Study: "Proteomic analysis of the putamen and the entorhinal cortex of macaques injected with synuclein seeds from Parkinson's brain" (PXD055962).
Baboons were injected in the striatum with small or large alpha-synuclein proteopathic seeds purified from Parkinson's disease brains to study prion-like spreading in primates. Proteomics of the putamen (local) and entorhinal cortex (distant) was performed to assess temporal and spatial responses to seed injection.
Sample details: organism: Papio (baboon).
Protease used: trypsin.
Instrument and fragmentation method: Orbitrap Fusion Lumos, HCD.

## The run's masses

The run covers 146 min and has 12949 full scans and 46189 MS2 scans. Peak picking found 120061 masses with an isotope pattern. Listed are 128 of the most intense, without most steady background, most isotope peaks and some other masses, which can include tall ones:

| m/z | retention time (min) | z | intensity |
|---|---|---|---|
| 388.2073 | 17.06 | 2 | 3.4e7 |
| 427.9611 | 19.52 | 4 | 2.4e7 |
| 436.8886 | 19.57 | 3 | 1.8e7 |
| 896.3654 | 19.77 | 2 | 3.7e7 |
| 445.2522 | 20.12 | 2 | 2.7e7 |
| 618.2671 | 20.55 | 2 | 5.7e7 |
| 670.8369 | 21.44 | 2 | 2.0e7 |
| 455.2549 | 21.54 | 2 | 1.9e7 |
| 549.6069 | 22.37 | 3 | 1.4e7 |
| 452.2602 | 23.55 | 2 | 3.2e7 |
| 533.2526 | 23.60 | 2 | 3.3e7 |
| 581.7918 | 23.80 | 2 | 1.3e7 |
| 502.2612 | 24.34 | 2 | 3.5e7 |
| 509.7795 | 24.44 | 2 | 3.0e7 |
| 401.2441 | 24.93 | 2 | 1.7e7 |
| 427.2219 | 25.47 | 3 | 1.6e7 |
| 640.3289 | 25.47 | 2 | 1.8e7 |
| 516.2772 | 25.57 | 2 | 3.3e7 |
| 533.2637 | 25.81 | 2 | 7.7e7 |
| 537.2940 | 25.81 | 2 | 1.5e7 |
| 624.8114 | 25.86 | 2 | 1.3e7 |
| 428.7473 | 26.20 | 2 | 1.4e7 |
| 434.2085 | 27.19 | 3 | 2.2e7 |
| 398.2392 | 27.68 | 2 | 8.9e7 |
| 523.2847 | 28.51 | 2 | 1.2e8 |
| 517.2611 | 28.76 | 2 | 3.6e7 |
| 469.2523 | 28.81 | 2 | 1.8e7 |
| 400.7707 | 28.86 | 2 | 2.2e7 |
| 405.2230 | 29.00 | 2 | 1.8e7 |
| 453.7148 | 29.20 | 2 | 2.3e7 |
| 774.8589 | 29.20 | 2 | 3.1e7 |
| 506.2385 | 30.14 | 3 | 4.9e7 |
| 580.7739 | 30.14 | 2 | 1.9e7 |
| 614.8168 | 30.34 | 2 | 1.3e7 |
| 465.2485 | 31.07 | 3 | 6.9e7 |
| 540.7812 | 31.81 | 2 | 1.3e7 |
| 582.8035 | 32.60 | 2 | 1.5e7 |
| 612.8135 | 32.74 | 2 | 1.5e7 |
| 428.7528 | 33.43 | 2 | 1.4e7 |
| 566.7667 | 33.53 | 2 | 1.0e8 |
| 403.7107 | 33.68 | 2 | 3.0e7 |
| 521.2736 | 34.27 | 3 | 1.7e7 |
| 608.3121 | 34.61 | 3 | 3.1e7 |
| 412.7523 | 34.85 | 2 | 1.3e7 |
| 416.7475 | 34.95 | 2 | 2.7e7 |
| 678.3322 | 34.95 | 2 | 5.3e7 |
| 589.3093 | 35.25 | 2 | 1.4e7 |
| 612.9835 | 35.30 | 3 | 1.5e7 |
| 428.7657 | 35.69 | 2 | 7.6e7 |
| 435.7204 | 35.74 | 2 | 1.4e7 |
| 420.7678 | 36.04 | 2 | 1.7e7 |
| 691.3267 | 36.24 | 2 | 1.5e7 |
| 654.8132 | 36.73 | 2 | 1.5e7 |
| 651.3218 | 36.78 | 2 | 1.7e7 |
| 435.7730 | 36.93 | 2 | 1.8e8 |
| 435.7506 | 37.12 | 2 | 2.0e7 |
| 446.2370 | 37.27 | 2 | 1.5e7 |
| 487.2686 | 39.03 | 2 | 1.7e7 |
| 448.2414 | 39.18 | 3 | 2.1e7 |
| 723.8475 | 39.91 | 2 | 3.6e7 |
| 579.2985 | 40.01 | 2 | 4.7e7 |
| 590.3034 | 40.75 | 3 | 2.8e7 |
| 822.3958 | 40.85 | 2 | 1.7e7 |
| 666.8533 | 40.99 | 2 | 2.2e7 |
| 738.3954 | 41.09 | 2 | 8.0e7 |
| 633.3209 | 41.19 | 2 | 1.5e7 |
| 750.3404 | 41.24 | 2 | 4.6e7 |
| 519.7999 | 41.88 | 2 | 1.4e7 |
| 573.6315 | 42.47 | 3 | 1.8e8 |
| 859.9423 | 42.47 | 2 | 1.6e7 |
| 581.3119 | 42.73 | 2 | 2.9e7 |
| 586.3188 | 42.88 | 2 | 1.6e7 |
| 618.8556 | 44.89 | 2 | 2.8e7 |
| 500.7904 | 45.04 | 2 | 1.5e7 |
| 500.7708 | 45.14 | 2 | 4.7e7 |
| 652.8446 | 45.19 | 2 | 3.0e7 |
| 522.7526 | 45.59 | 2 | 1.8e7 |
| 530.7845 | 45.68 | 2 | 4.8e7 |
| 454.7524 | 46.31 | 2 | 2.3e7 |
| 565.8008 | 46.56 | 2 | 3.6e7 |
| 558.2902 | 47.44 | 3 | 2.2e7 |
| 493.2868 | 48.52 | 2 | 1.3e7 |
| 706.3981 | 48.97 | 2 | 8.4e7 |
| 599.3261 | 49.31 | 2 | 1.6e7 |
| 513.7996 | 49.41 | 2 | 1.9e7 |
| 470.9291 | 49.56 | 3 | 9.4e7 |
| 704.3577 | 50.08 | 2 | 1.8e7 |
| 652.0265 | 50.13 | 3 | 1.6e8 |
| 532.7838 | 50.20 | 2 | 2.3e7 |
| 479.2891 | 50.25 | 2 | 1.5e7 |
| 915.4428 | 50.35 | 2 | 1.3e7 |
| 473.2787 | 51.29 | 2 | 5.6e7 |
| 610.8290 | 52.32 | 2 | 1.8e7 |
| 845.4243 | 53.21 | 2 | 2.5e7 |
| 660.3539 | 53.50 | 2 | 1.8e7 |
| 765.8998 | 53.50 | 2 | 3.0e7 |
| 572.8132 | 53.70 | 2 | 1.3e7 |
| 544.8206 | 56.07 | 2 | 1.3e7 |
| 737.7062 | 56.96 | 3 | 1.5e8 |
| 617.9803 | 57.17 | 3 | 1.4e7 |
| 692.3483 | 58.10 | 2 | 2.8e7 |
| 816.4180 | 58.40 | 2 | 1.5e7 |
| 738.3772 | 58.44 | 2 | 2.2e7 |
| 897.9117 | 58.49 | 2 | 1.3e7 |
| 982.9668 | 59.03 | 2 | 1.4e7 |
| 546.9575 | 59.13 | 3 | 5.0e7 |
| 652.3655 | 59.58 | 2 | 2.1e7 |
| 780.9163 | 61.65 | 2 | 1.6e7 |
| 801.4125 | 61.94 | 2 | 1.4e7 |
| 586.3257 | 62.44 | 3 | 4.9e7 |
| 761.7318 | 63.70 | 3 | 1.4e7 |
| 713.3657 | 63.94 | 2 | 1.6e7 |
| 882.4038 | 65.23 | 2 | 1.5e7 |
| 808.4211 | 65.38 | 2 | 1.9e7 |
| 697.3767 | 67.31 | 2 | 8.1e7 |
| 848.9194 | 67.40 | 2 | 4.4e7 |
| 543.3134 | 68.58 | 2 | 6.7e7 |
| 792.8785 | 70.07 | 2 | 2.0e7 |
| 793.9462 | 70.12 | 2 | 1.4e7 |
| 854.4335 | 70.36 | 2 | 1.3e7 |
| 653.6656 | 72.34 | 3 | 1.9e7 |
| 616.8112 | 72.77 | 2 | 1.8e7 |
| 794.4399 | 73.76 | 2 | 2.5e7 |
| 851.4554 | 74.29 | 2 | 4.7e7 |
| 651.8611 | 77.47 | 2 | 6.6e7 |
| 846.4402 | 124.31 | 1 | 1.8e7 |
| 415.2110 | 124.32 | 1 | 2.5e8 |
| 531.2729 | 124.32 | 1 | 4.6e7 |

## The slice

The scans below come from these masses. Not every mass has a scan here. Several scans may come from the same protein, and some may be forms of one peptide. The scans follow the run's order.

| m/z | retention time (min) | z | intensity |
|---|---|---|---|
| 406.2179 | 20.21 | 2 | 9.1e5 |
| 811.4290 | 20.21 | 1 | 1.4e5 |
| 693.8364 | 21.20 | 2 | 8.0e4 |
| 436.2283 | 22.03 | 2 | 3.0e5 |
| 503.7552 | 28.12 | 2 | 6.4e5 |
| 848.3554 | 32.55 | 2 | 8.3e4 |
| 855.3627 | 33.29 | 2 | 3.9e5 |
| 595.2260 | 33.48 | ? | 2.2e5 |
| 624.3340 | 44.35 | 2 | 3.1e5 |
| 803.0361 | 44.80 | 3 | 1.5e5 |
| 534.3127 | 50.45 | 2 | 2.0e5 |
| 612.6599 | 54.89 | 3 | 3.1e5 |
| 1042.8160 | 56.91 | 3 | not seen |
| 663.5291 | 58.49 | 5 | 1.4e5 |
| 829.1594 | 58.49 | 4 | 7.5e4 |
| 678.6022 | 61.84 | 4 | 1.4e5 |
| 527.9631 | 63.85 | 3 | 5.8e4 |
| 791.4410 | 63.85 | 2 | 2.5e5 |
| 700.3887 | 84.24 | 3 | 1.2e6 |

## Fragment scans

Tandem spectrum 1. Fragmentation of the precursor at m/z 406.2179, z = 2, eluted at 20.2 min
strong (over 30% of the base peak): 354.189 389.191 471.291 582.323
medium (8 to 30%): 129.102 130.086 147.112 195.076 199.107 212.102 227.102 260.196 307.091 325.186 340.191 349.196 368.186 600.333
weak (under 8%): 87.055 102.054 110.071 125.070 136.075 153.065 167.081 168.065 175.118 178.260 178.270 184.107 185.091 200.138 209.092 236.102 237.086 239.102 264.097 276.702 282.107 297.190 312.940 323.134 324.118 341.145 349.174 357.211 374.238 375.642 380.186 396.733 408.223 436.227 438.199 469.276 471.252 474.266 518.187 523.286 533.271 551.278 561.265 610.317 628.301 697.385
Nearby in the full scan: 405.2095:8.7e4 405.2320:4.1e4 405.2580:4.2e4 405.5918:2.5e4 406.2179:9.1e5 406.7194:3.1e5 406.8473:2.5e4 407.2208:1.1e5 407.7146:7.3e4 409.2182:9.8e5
Annotated peaks: 471.291 is y4; 582.323 is y5-H2O; 349.196 is y6²⁺; 129.102 is y1-H2O; 147.112 is y1; 212.102 is b2; 199.107 is PE-CO internal; 130.086 is y1-NH3; 227.102 is PE internal; 195.076 is b2-NH3; 260.196 is y2; 600.333 is y5; 325.186 is PNI internal; 340.191 is y6-H2O²⁺; 323.134 is b3-H2O; 324.118 is b3-NH3; 87.055 is a1; 697.385 is y6; 374.238 is y3; 184.107 is a2; 341.145 is b3; 102.054 is imm. E; 551.278 is PEPNI internal; 209.092 is PE-H2O internal; 438.199 is b4; 357.211 is y3-NH3
Likeliest peptide: NPEPNIK
P(correct): 99%

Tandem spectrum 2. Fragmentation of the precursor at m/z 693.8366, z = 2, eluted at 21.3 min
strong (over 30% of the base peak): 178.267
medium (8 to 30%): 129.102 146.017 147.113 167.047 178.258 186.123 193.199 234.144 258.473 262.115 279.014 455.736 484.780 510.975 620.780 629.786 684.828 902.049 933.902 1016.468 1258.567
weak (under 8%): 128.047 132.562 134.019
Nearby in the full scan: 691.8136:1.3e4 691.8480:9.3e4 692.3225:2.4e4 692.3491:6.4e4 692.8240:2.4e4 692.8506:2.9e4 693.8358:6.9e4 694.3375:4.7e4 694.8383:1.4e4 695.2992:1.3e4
Annotated peaks: no ion series assigned
Likeliest peptide: unassigned

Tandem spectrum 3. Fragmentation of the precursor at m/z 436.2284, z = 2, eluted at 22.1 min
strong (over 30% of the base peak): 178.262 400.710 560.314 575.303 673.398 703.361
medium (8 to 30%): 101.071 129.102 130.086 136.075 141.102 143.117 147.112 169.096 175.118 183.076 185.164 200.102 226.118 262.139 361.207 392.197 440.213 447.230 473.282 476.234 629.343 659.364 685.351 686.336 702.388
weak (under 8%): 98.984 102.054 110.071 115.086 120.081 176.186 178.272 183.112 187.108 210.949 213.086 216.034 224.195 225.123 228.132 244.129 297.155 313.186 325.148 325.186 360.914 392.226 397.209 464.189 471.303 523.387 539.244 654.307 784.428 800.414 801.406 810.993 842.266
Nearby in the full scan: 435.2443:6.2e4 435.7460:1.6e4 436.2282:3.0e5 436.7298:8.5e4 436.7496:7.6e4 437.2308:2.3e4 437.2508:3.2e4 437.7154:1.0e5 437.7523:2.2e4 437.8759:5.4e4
Annotated peaks: 400.710 is y7²⁺; 575.303 is y5; 703.361 is y6; 226.118 is PQ internal; 141.102 is a2; 147.112 is y1; 476.234 is y4; 129.102 is y1-H2O; 686.336 is y6-NH3; 361.207 is y3; 262.139 is y2; 392.197 is y7-NH3²⁺; 440.213 is PQVD internal; 169.096 is b2; 130.086 is y1-NH3; 101.071 is imm. Q; 685.351 is y6-H2O; 800.414 is y7; 654.307 is PQVDVD internal; 297.155 is b3; 244.129 is y2-H2O; 325.186 is PQV internal; 228.132 is QV internal
Likeliest peptide: APQVDVDK
P(correct): 99%

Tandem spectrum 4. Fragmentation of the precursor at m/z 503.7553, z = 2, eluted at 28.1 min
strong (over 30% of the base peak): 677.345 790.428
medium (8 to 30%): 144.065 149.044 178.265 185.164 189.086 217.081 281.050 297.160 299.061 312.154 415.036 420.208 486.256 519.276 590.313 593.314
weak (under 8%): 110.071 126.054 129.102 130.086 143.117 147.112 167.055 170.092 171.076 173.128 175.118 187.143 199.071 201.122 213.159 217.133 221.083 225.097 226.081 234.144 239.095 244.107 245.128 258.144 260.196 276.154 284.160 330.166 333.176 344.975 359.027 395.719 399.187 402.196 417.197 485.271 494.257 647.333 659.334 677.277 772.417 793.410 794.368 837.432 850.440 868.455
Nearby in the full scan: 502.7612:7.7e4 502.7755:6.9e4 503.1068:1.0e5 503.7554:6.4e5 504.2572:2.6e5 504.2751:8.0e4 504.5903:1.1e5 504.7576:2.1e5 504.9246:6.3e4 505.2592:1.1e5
Annotated peaks: 677.345 is y7; 790.428 is y8; 590.313 is y6; 189.086 is a2; 217.081 is b2; 420.208 is y4; 312.154 is b3-H2O; 519.276 is y5; 147.112 is y1; 199.071 is b2-H2O; 333.176 is y3; 129.102 is y1-H2O; 201.122 is IS internal; 659.334 is y7-H2O; 276.154 is y2; 399.187 is b4-H2O; 130.086 is y1-NH3; 258.144 is y2-H2O; 417.197 is b4; 173.128 is IS-CO internal; 402.196 is y4-H2O; 330.166 is b3; 395.719 is y8²⁺; 772.417 is y8-H2O
Likeliest peptide: DTISAVSGEK
P(correct): 99%

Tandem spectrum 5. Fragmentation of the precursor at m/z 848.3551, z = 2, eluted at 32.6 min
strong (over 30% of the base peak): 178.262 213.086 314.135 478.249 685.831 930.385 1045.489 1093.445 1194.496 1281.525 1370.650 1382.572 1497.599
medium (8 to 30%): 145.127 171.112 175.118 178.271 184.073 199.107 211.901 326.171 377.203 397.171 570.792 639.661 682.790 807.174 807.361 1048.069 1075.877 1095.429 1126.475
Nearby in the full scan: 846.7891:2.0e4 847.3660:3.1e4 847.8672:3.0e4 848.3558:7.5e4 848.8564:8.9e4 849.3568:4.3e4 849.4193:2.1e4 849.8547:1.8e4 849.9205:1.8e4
Annotated peaks: 213.086 is PD internal; 1281.525 is y10; 314.135 is b3; 1194.496 is y9; 1382.572 is y11; 930.385 is y7; 1093.445 is y8; 1497.599 is y12; 478.249 is y4; 171.112 is a2; 199.107 is b2; 682.790 is y11-H2O²⁺; 377.203 is y3; 397.171 is b4-H2O
Likeliest peptide: TPDTSTYC[Carbamidomethyl]YETTEK
P(correct): 99%

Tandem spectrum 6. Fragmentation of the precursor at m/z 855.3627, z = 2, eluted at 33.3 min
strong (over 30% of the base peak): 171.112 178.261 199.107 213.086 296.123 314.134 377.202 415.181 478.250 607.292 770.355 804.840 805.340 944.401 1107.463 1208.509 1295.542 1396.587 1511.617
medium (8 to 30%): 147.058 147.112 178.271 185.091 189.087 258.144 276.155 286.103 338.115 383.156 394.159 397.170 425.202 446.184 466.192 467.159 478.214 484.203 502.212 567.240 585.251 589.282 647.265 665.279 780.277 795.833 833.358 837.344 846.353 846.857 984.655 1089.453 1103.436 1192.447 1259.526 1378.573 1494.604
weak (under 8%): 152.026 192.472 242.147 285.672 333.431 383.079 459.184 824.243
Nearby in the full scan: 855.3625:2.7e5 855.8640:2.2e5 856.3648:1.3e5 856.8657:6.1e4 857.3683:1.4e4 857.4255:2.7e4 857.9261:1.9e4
Against scan 5, the neutral mass is about 14.02 Da heavier. The peaks in common include that scan's b2, b3, y3 and y4. Moved by the same mass: scan 5's y7 to 944.401, y8 to 1107.463, y9 to 1208.509, y10 to 1295.542, y11 to 1396.587.
Annotated peaks: 1295.542 is y10; 1107.463 is y8; 314.134 is b3; 944.401 is y7; 1208.509 is y9; 1396.587 is y11; 478.250 is y4; 1511.617 is y12; 213.086 is PD internal; 770.355 is y6; 171.112 is a2; 415.181 is b4; 377.202 is y3; 805.340 is y13²⁺ 13C; 607.292 is y5; 199.107 is b2; 296.123 is b3-H2O; 804.840 is y13²⁺; 276.155 is y2; 185.091 is PD-CO internal; 258.144 is y2-H2O; 795.833 is y13-H2O²⁺; 147.112 is y1; 484.203 is b5-H2O; 846.857 is precursor-NH3²⁺; 397.170 is b4-H2O; 585.251 is b6-H2O; 846.353 is precursor-H2O²⁺; 338.115 is YC[Propionamide] internal; 502.212 is b5; 1103.436 is b9; 1089.453 is y8-H2O; 589.282 is y5-H2O; 467.159 is C[Propionamide]YE internal; 189.087 is TS internal; 1378.573 is y11-H2O; 665.279 is PDTSTY internal; 394.159 is YET internal
Likeliest peptide: TPDTSTYC[Propionamide]YETTEK
P(correct): 90%

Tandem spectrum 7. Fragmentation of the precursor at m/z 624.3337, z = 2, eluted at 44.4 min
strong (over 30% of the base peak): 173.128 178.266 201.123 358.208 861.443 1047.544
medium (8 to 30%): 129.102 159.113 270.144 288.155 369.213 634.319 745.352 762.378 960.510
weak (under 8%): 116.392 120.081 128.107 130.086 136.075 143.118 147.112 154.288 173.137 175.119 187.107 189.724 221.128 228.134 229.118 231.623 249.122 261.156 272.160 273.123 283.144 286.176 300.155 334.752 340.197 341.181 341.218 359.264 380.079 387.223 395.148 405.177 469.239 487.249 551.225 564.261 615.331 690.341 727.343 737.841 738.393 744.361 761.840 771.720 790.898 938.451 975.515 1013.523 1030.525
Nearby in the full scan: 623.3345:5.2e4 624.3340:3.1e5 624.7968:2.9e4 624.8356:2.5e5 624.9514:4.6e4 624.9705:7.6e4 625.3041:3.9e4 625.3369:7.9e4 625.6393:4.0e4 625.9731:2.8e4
Annotated peaks: 173.128 is a2; 1047.544 is y9; 861.443 is y7; 358.208 is y3; 201.123 is b2; 762.378 is y6; 369.213 is b4-H2O; 634.319 is y5; 270.144 is b3-H2O; 960.510 is y8; 159.113 is VS-CO internal; 288.155 is b3; 129.102 is y1-H2O; 745.352 is y6-NH3; 187.107 is VS internal; 469.239 is y4-H2O; 147.112 is y1; 487.249 is y4; 120.081 is imm. F; 387.223 is b4; 261.156 is y2; 405.177 is QFE internal; 1030.525 is y9-NH3; 744.361 is y6-H2O; 340.197 is y3-H2O; 615.331 is precursor-H2O²⁺; 341.181 is y3-NH3; 228.134 is VQ internal; 286.176 is VSV internal; 130.086 is y1-NH3
Likeliest peptide: TVSVVQFEPNK
P(correct): 99%

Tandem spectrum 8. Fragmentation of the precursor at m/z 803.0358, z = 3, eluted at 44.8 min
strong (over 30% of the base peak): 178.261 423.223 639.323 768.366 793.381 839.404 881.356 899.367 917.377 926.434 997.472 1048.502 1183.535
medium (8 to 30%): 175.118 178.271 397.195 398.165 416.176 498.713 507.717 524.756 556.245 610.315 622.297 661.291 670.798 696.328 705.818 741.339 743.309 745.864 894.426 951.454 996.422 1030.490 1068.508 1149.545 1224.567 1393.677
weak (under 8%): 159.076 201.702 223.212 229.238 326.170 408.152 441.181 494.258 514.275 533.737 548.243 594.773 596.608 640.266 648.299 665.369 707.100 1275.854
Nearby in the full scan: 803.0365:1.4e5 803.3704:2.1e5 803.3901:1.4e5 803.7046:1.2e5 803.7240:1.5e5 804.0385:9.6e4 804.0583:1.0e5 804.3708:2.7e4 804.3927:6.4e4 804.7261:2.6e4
Annotated peaks: 926.434 is y8; 639.323 is y5; 997.472 is y9; 899.367 is b9-H2O; 423.223 is PPID internal; 839.404 is y7; 1183.535 is y11; 917.377 is b9; 768.366 is y6; 745.864 is y14²⁺; 1068.508 is y10; 498.713 is b10-H2O²⁺; 705.818 is b14²⁺; 1393.677 is y13; 661.291 is b13-H2O²⁺; 741.339 is b15²⁺; 175.118 is y1; 622.297 is y5-NH3; 556.245 is b11²⁺; 1224.567 is b12; 507.717 is b10²⁺; 743.309 is b7; 996.422 is b10-H2O; 494.258 is PPIDA internal; 326.170 is PID internal; 159.076 is AS internal
Likeliest peptide: TAAC[Propionamide]HTSSSPPIDAASAEPYGFR
P(correct): 65%
Competing matches: another sequence or form - 35%

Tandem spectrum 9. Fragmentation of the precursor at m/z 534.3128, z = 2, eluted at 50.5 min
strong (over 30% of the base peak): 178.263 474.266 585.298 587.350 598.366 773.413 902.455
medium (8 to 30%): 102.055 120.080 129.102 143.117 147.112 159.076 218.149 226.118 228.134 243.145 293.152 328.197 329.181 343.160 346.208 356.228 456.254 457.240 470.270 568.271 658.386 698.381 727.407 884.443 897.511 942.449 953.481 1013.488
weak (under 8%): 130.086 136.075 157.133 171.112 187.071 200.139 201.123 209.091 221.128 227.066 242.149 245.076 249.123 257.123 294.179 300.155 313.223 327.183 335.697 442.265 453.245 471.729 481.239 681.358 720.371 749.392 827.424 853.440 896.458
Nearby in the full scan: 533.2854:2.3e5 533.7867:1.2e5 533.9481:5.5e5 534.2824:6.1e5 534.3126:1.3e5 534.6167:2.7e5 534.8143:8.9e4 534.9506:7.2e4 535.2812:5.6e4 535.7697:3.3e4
Annotated peaks: 598.366 is y6; 727.407 is y7; 102.055 is imm. E; 143.117 is a2; 897.511 is y9; 228.134 is b3; 171.112 is b2; 200.139 is a3
Likeliest peptide: GLGLEPAALAR
P(correct): 90%
Probably co-isolated: NKLNDLEDALQQAK [z=3] - 147.112 is y1; 218.149 is y2; 243.145 is b2; 346.208 is y3; 356.228 is b3; 470.270 is b4; 474.266 is y4; 585.298 is b5; 587.350 is y5; 658.386 is y6; 698.381 is b6; 773.413 is y7; 827.424 is b7; 902.455 is y8; 942.449 is b8; 1013.488 is b9

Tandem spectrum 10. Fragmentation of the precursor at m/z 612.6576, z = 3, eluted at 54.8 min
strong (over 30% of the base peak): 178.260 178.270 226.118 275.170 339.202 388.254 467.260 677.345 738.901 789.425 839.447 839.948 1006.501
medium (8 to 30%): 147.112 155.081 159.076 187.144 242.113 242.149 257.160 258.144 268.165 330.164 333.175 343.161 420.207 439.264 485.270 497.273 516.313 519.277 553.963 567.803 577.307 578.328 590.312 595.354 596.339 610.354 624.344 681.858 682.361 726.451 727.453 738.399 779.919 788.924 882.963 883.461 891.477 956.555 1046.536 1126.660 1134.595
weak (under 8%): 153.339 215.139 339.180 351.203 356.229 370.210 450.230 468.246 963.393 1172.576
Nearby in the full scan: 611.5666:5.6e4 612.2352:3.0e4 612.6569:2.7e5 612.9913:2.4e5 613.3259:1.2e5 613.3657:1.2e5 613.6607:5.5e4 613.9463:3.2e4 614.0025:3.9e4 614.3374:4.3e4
Against scan 4, the neutral mass is about 829.45 Da heavier. The peaks in common include scan 4's y1, y3, y4, y5, y6 and y7. Moved by the same mass: scan 4's b2 to 1046.536 (b10 here).
Annotated peaks: 677.345 is y7; 839.948 is y16²⁺ 13C; 1006.501 is y10; 789.425 is y15²⁺ 13C; 839.447 is y16²⁺; 788.924 is y15²⁺; 682.361 is y13²⁺ 13C; 420.207 is y4; 258.144 is y2-H2O; 519.277 is y5; 883.461 is y17²⁺ 13C; 624.344 is y12²⁺; 590.312 is y6; 1046.536 is b10; 567.803 is y11²⁺; 242.113 is b3-H2O; 681.858 is y13²⁺; 1134.595 is y11; 159.076 is b2; 738.399 is y14²⁺; 330.164 is TLD internal; 147.112 is y1; 343.161 is b4-H2O; 891.477 is y9; 882.963 is y17²⁺; 333.175 is y3; 779.919 is y15-H2O²⁺; 339.180 is y7²⁺
Likeliest peptide: ASTTLDIKDTISAVSGEK
P(correct): 99%

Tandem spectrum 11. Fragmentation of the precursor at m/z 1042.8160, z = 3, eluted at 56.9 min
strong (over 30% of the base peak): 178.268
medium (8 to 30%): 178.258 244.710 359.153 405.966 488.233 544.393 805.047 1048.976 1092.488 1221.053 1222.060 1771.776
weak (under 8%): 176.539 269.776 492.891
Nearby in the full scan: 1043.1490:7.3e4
Annotated peaks: 1048.976 is y18²⁺; 488.233 is y4; 1092.488 is y19²⁺; 1771.776 is y15; 1221.053 is y22²⁺; 359.153 is SAEA internal
Likeliest peptide: VSAEAEVASVSPEVTQE[Methyl]VVEEHC[Carbamidomethyl]ASPEDK
P(correct): 10%
Competing matches: VSAEAEVASVSPEVTQEVVE[Methyl]EHC[Carbamidomethyl]ASPEDK - 10%; VSAEAEVASVSPEVTQEVVEE[Methyl]HC[Carbamidomethyl]ASPEDK - 10%; another sequence or form - 70%

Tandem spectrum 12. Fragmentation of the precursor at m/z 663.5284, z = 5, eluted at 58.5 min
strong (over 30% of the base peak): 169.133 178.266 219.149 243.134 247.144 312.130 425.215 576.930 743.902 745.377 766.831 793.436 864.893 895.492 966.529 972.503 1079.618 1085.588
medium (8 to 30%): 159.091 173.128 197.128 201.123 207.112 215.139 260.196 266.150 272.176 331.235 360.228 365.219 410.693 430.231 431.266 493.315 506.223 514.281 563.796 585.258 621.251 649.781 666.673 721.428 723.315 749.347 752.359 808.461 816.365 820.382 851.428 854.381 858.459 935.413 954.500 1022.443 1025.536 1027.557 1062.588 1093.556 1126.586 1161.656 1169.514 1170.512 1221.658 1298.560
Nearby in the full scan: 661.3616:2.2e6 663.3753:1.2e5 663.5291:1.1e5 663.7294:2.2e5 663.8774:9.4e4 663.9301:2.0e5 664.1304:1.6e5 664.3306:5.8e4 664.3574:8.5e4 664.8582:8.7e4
Annotated peaks: 766.831 is y13²⁺; 864.893 is y15²⁺; 793.436 is b15²⁺; 743.902 is b14²⁺; 576.930 is y15³⁺; 425.215 is b4; 312.130 is b3; 816.365 is y14²⁺; 585.258 is y10²⁺; 723.315 is y12²⁺; 649.781 is y11²⁺; 1022.443 is y9; 935.413 is y8; 752.359 is b7; 851.428 is b8; 1093.556 is b10; 266.150 is PPA internal; 621.251 is y5; 749.347 is y6; 365.219 is PPAV internal; 1298.560 is y11; 1170.512 is y10 13C; 1169.514 is y10; 410.693 is y7²⁺; 820.382 is y7; 506.223 is y4; 1221.658 is b11
Likeliest peptide: SSHLPTEVIEKPPAVPVSFEFSDAKDDSER
P(correct): 99%
Probably co-isolated: IEINLSDIPEGK [z=2] - 243.134 is b2; 430.231 is y4; 745.377 is y7; 858.459 is y8; 972.503 is y9; 1085.588 is y10

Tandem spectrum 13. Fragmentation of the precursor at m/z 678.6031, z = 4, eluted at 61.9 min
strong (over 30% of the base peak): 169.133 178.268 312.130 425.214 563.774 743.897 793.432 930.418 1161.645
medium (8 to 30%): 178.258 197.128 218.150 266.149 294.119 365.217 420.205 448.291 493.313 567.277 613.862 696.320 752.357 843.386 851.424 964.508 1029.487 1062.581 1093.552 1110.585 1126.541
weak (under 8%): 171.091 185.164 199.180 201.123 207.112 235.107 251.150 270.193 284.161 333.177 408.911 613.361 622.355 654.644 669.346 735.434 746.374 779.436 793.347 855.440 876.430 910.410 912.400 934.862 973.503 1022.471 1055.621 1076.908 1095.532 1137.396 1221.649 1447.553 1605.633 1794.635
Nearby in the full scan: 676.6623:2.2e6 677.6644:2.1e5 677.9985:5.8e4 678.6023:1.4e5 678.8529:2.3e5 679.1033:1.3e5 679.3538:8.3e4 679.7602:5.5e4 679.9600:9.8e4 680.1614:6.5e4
Relative to scan 12, this peptide measures about 602.22 Da lighter. The peaks in common include that scan's b3, b4, b7, b8, b10, b11, b14²⁺ and b15²⁺. Shifted by that mass, divided by the ion's charge: that scan's y10 to 567.277 (y5 here), y15²⁺ to 563.774 (y10²⁺ here).
Annotated peaks: 930.418 is y8; 793.432 is b15²⁺; 425.214 is b4; 563.774 is y10²⁺; 312.130 is b3; 169.133 is VP-CO internal; 743.897 is b14²⁺; 1126.541 is y10; 696.320 is y6; 843.386 is y7; 567.277 is y5; 1093.552 is b10; 1029.487 is y9; 964.508 is b9; 197.128 is VP internal; 218.150 is y2; 851.424 is b8; 266.149 is PPA internal; 752.357 is b7; 420.205 is y4; 294.119 is b3-H2O; 365.217 is PPAV internal; 284.161 is PVS internal; 235.107 is SF internal; 207.112 is SF-CO internal; 333.177 is y3; 251.150 is HL internal; 1221.649 is b11; 669.346 is PTEVIE internal; 201.123 is y2-NH3; 912.400 is y8-H2O
Likeliest peptide: SSHLPTEVIEKPPAVPVSFEFSDAK
P(correct): 99%

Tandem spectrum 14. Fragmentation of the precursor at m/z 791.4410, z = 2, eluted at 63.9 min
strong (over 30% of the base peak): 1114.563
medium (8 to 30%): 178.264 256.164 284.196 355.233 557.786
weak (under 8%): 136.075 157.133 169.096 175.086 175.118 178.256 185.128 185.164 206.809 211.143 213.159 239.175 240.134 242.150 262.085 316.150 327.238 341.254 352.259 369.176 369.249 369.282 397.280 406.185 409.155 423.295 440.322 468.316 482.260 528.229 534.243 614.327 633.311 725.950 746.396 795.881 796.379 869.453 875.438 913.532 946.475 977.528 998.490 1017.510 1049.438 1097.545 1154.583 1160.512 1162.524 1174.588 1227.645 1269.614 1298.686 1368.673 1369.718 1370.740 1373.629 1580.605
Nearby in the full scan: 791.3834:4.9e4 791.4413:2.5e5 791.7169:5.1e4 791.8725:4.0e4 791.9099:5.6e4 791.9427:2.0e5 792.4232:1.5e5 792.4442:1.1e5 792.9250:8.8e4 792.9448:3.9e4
Annotated peaks: 1114.563 is y10; 355.233 is b4; 284.196 is b3; 256.164 is LAA internal; 557.786 is y10²⁺; 1227.645 is y11; 213.159 is b2; 369.249 is LAAL internal; 185.164 is a2; 327.238 is a4; 468.316 is b5; 875.438 is y7; 946.475 is y8; 1369.718 is y13; 440.322 is a5; 746.396 is y6; 1017.510 is y9; 1298.686 is y12; 534.243 is y4; 1097.545 is y10-NH3; 633.311 is y5; 482.260 is PAAEL internal; 169.096 is PA internal; 406.185 is y3; 175.118 is y1; 614.327 is y11²⁺; 157.133 is LA-CO internal; 369.176 is PAAE internal; 240.134 is PAA internal; 185.128 is LA internal; 211.143 is LP internal
Likeliest peptide: VLAALPAAELVQAC[Carbamidomethyl]R
P(correct): 99%

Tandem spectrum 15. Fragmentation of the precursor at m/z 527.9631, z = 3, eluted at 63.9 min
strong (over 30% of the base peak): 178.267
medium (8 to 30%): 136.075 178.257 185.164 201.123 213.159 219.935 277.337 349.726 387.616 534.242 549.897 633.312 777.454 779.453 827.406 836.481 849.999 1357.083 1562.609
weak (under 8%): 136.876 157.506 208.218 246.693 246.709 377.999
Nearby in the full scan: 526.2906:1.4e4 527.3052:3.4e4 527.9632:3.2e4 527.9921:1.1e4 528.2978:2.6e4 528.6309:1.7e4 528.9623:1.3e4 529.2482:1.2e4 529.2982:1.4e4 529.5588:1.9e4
The same neutral mass as scan 14, in a different charge state and at about the same time. Recurring here: scan 14's b2, y4 and y5.
Annotated peaks: 534.242 is y4; 633.312 is y5; 185.164 is a2; 836.481 is b9; 213.159 is b2
Likeliest peptide: VLAALPAAELVQAC[Carbamidomethyl]R
P(correct): 90%

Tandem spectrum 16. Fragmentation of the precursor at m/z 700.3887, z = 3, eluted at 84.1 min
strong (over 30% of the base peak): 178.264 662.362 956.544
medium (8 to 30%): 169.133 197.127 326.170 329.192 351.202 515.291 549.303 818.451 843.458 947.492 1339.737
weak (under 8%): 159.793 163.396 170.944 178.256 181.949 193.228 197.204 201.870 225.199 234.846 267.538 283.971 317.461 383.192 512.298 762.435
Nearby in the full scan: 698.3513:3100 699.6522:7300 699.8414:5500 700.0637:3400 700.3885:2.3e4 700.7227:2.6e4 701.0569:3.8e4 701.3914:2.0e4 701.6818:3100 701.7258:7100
Annotated peaks: 662.362 is y6; 956.544 is b8; 818.451 is y8; 515.291 is y5; 947.492 is y9; 329.192 is y3; 843.458 is b7; 326.170 is PVE internal; 383.192 is PVEG internal
Likeliest peptide: DLEKPFLLPVEGVFSVPGR
P(correct): 90%

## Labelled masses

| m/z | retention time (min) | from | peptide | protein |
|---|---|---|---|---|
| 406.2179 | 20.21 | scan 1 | NPEPNIK | MAP1B |
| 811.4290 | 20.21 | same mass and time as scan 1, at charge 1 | NPEPNIK | MAP1B |
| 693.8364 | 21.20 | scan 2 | not assigned | - |
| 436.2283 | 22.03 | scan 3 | APQVDVDK | GARS1 |
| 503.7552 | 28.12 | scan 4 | DTISAVSGEK | MAP1B |
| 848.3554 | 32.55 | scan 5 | TPDTSTYC[Carbamidomethyl]YETTEK | MAP1B |
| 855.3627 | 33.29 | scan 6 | TPDTSTYC[Propionamide]YETTEK | MAP1B |
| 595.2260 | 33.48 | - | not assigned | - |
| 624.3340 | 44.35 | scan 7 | TVSVVQFEPNK | GARS1 |
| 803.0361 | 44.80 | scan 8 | TAAC[Propionamide]HTSSSPPIDAASAEPYGFR (uncertain) | MAP1B, if the peptide is right |
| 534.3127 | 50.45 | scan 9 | GLGLEPAALAR | IRGQ |
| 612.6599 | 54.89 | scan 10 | ASTTLDIKDTISAVSGEK | MAP1B |
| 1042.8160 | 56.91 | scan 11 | VSAEAEVASVSPEVTQE[Methyl]VVEEHC[Carbamidomethyl]ASPEDK (only a guess) | MAP1B, if the peptide is right |
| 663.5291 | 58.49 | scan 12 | SSHLPTEVIEKPPAVPVSFEFSDAKDDSER | MAP1B |
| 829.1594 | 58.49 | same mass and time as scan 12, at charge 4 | SSHLPTEVIEKPPAVPVSFEFSDAKDDSER | MAP1B |
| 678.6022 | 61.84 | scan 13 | SSHLPTEVIEKPPAVPVSFEFSDAK | MAP1B |
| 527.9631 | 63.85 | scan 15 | VLAALPAAELVQAC[Carbamidomethyl]R | FBXO2 |
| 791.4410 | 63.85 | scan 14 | VLAALPAAELVQAC[Carbamidomethyl]R | FBXO2 |
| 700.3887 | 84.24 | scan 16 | DLEKPFLLPVEGVFSVPGR | TUFM |

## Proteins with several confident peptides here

- Scans 1, 4, 5, 6, 10, 12 and 13: 6 peptides of Microtubule associated protein 1B (MAP1B, A0A096NBM8, Papio anubis). These scans cover residues 483-489, 1349-1366, 1461-1490 and 2150-2163 of its 2584 residues. Scans 8 and 11 may belong here too.
- Scans 3 and 7: 2 peptides of Glycine--tRNA ligase (GARS1, A0A096NXT2, Papio anubis). These scans cover residues 85-92 and 490-500 of its 843 residues.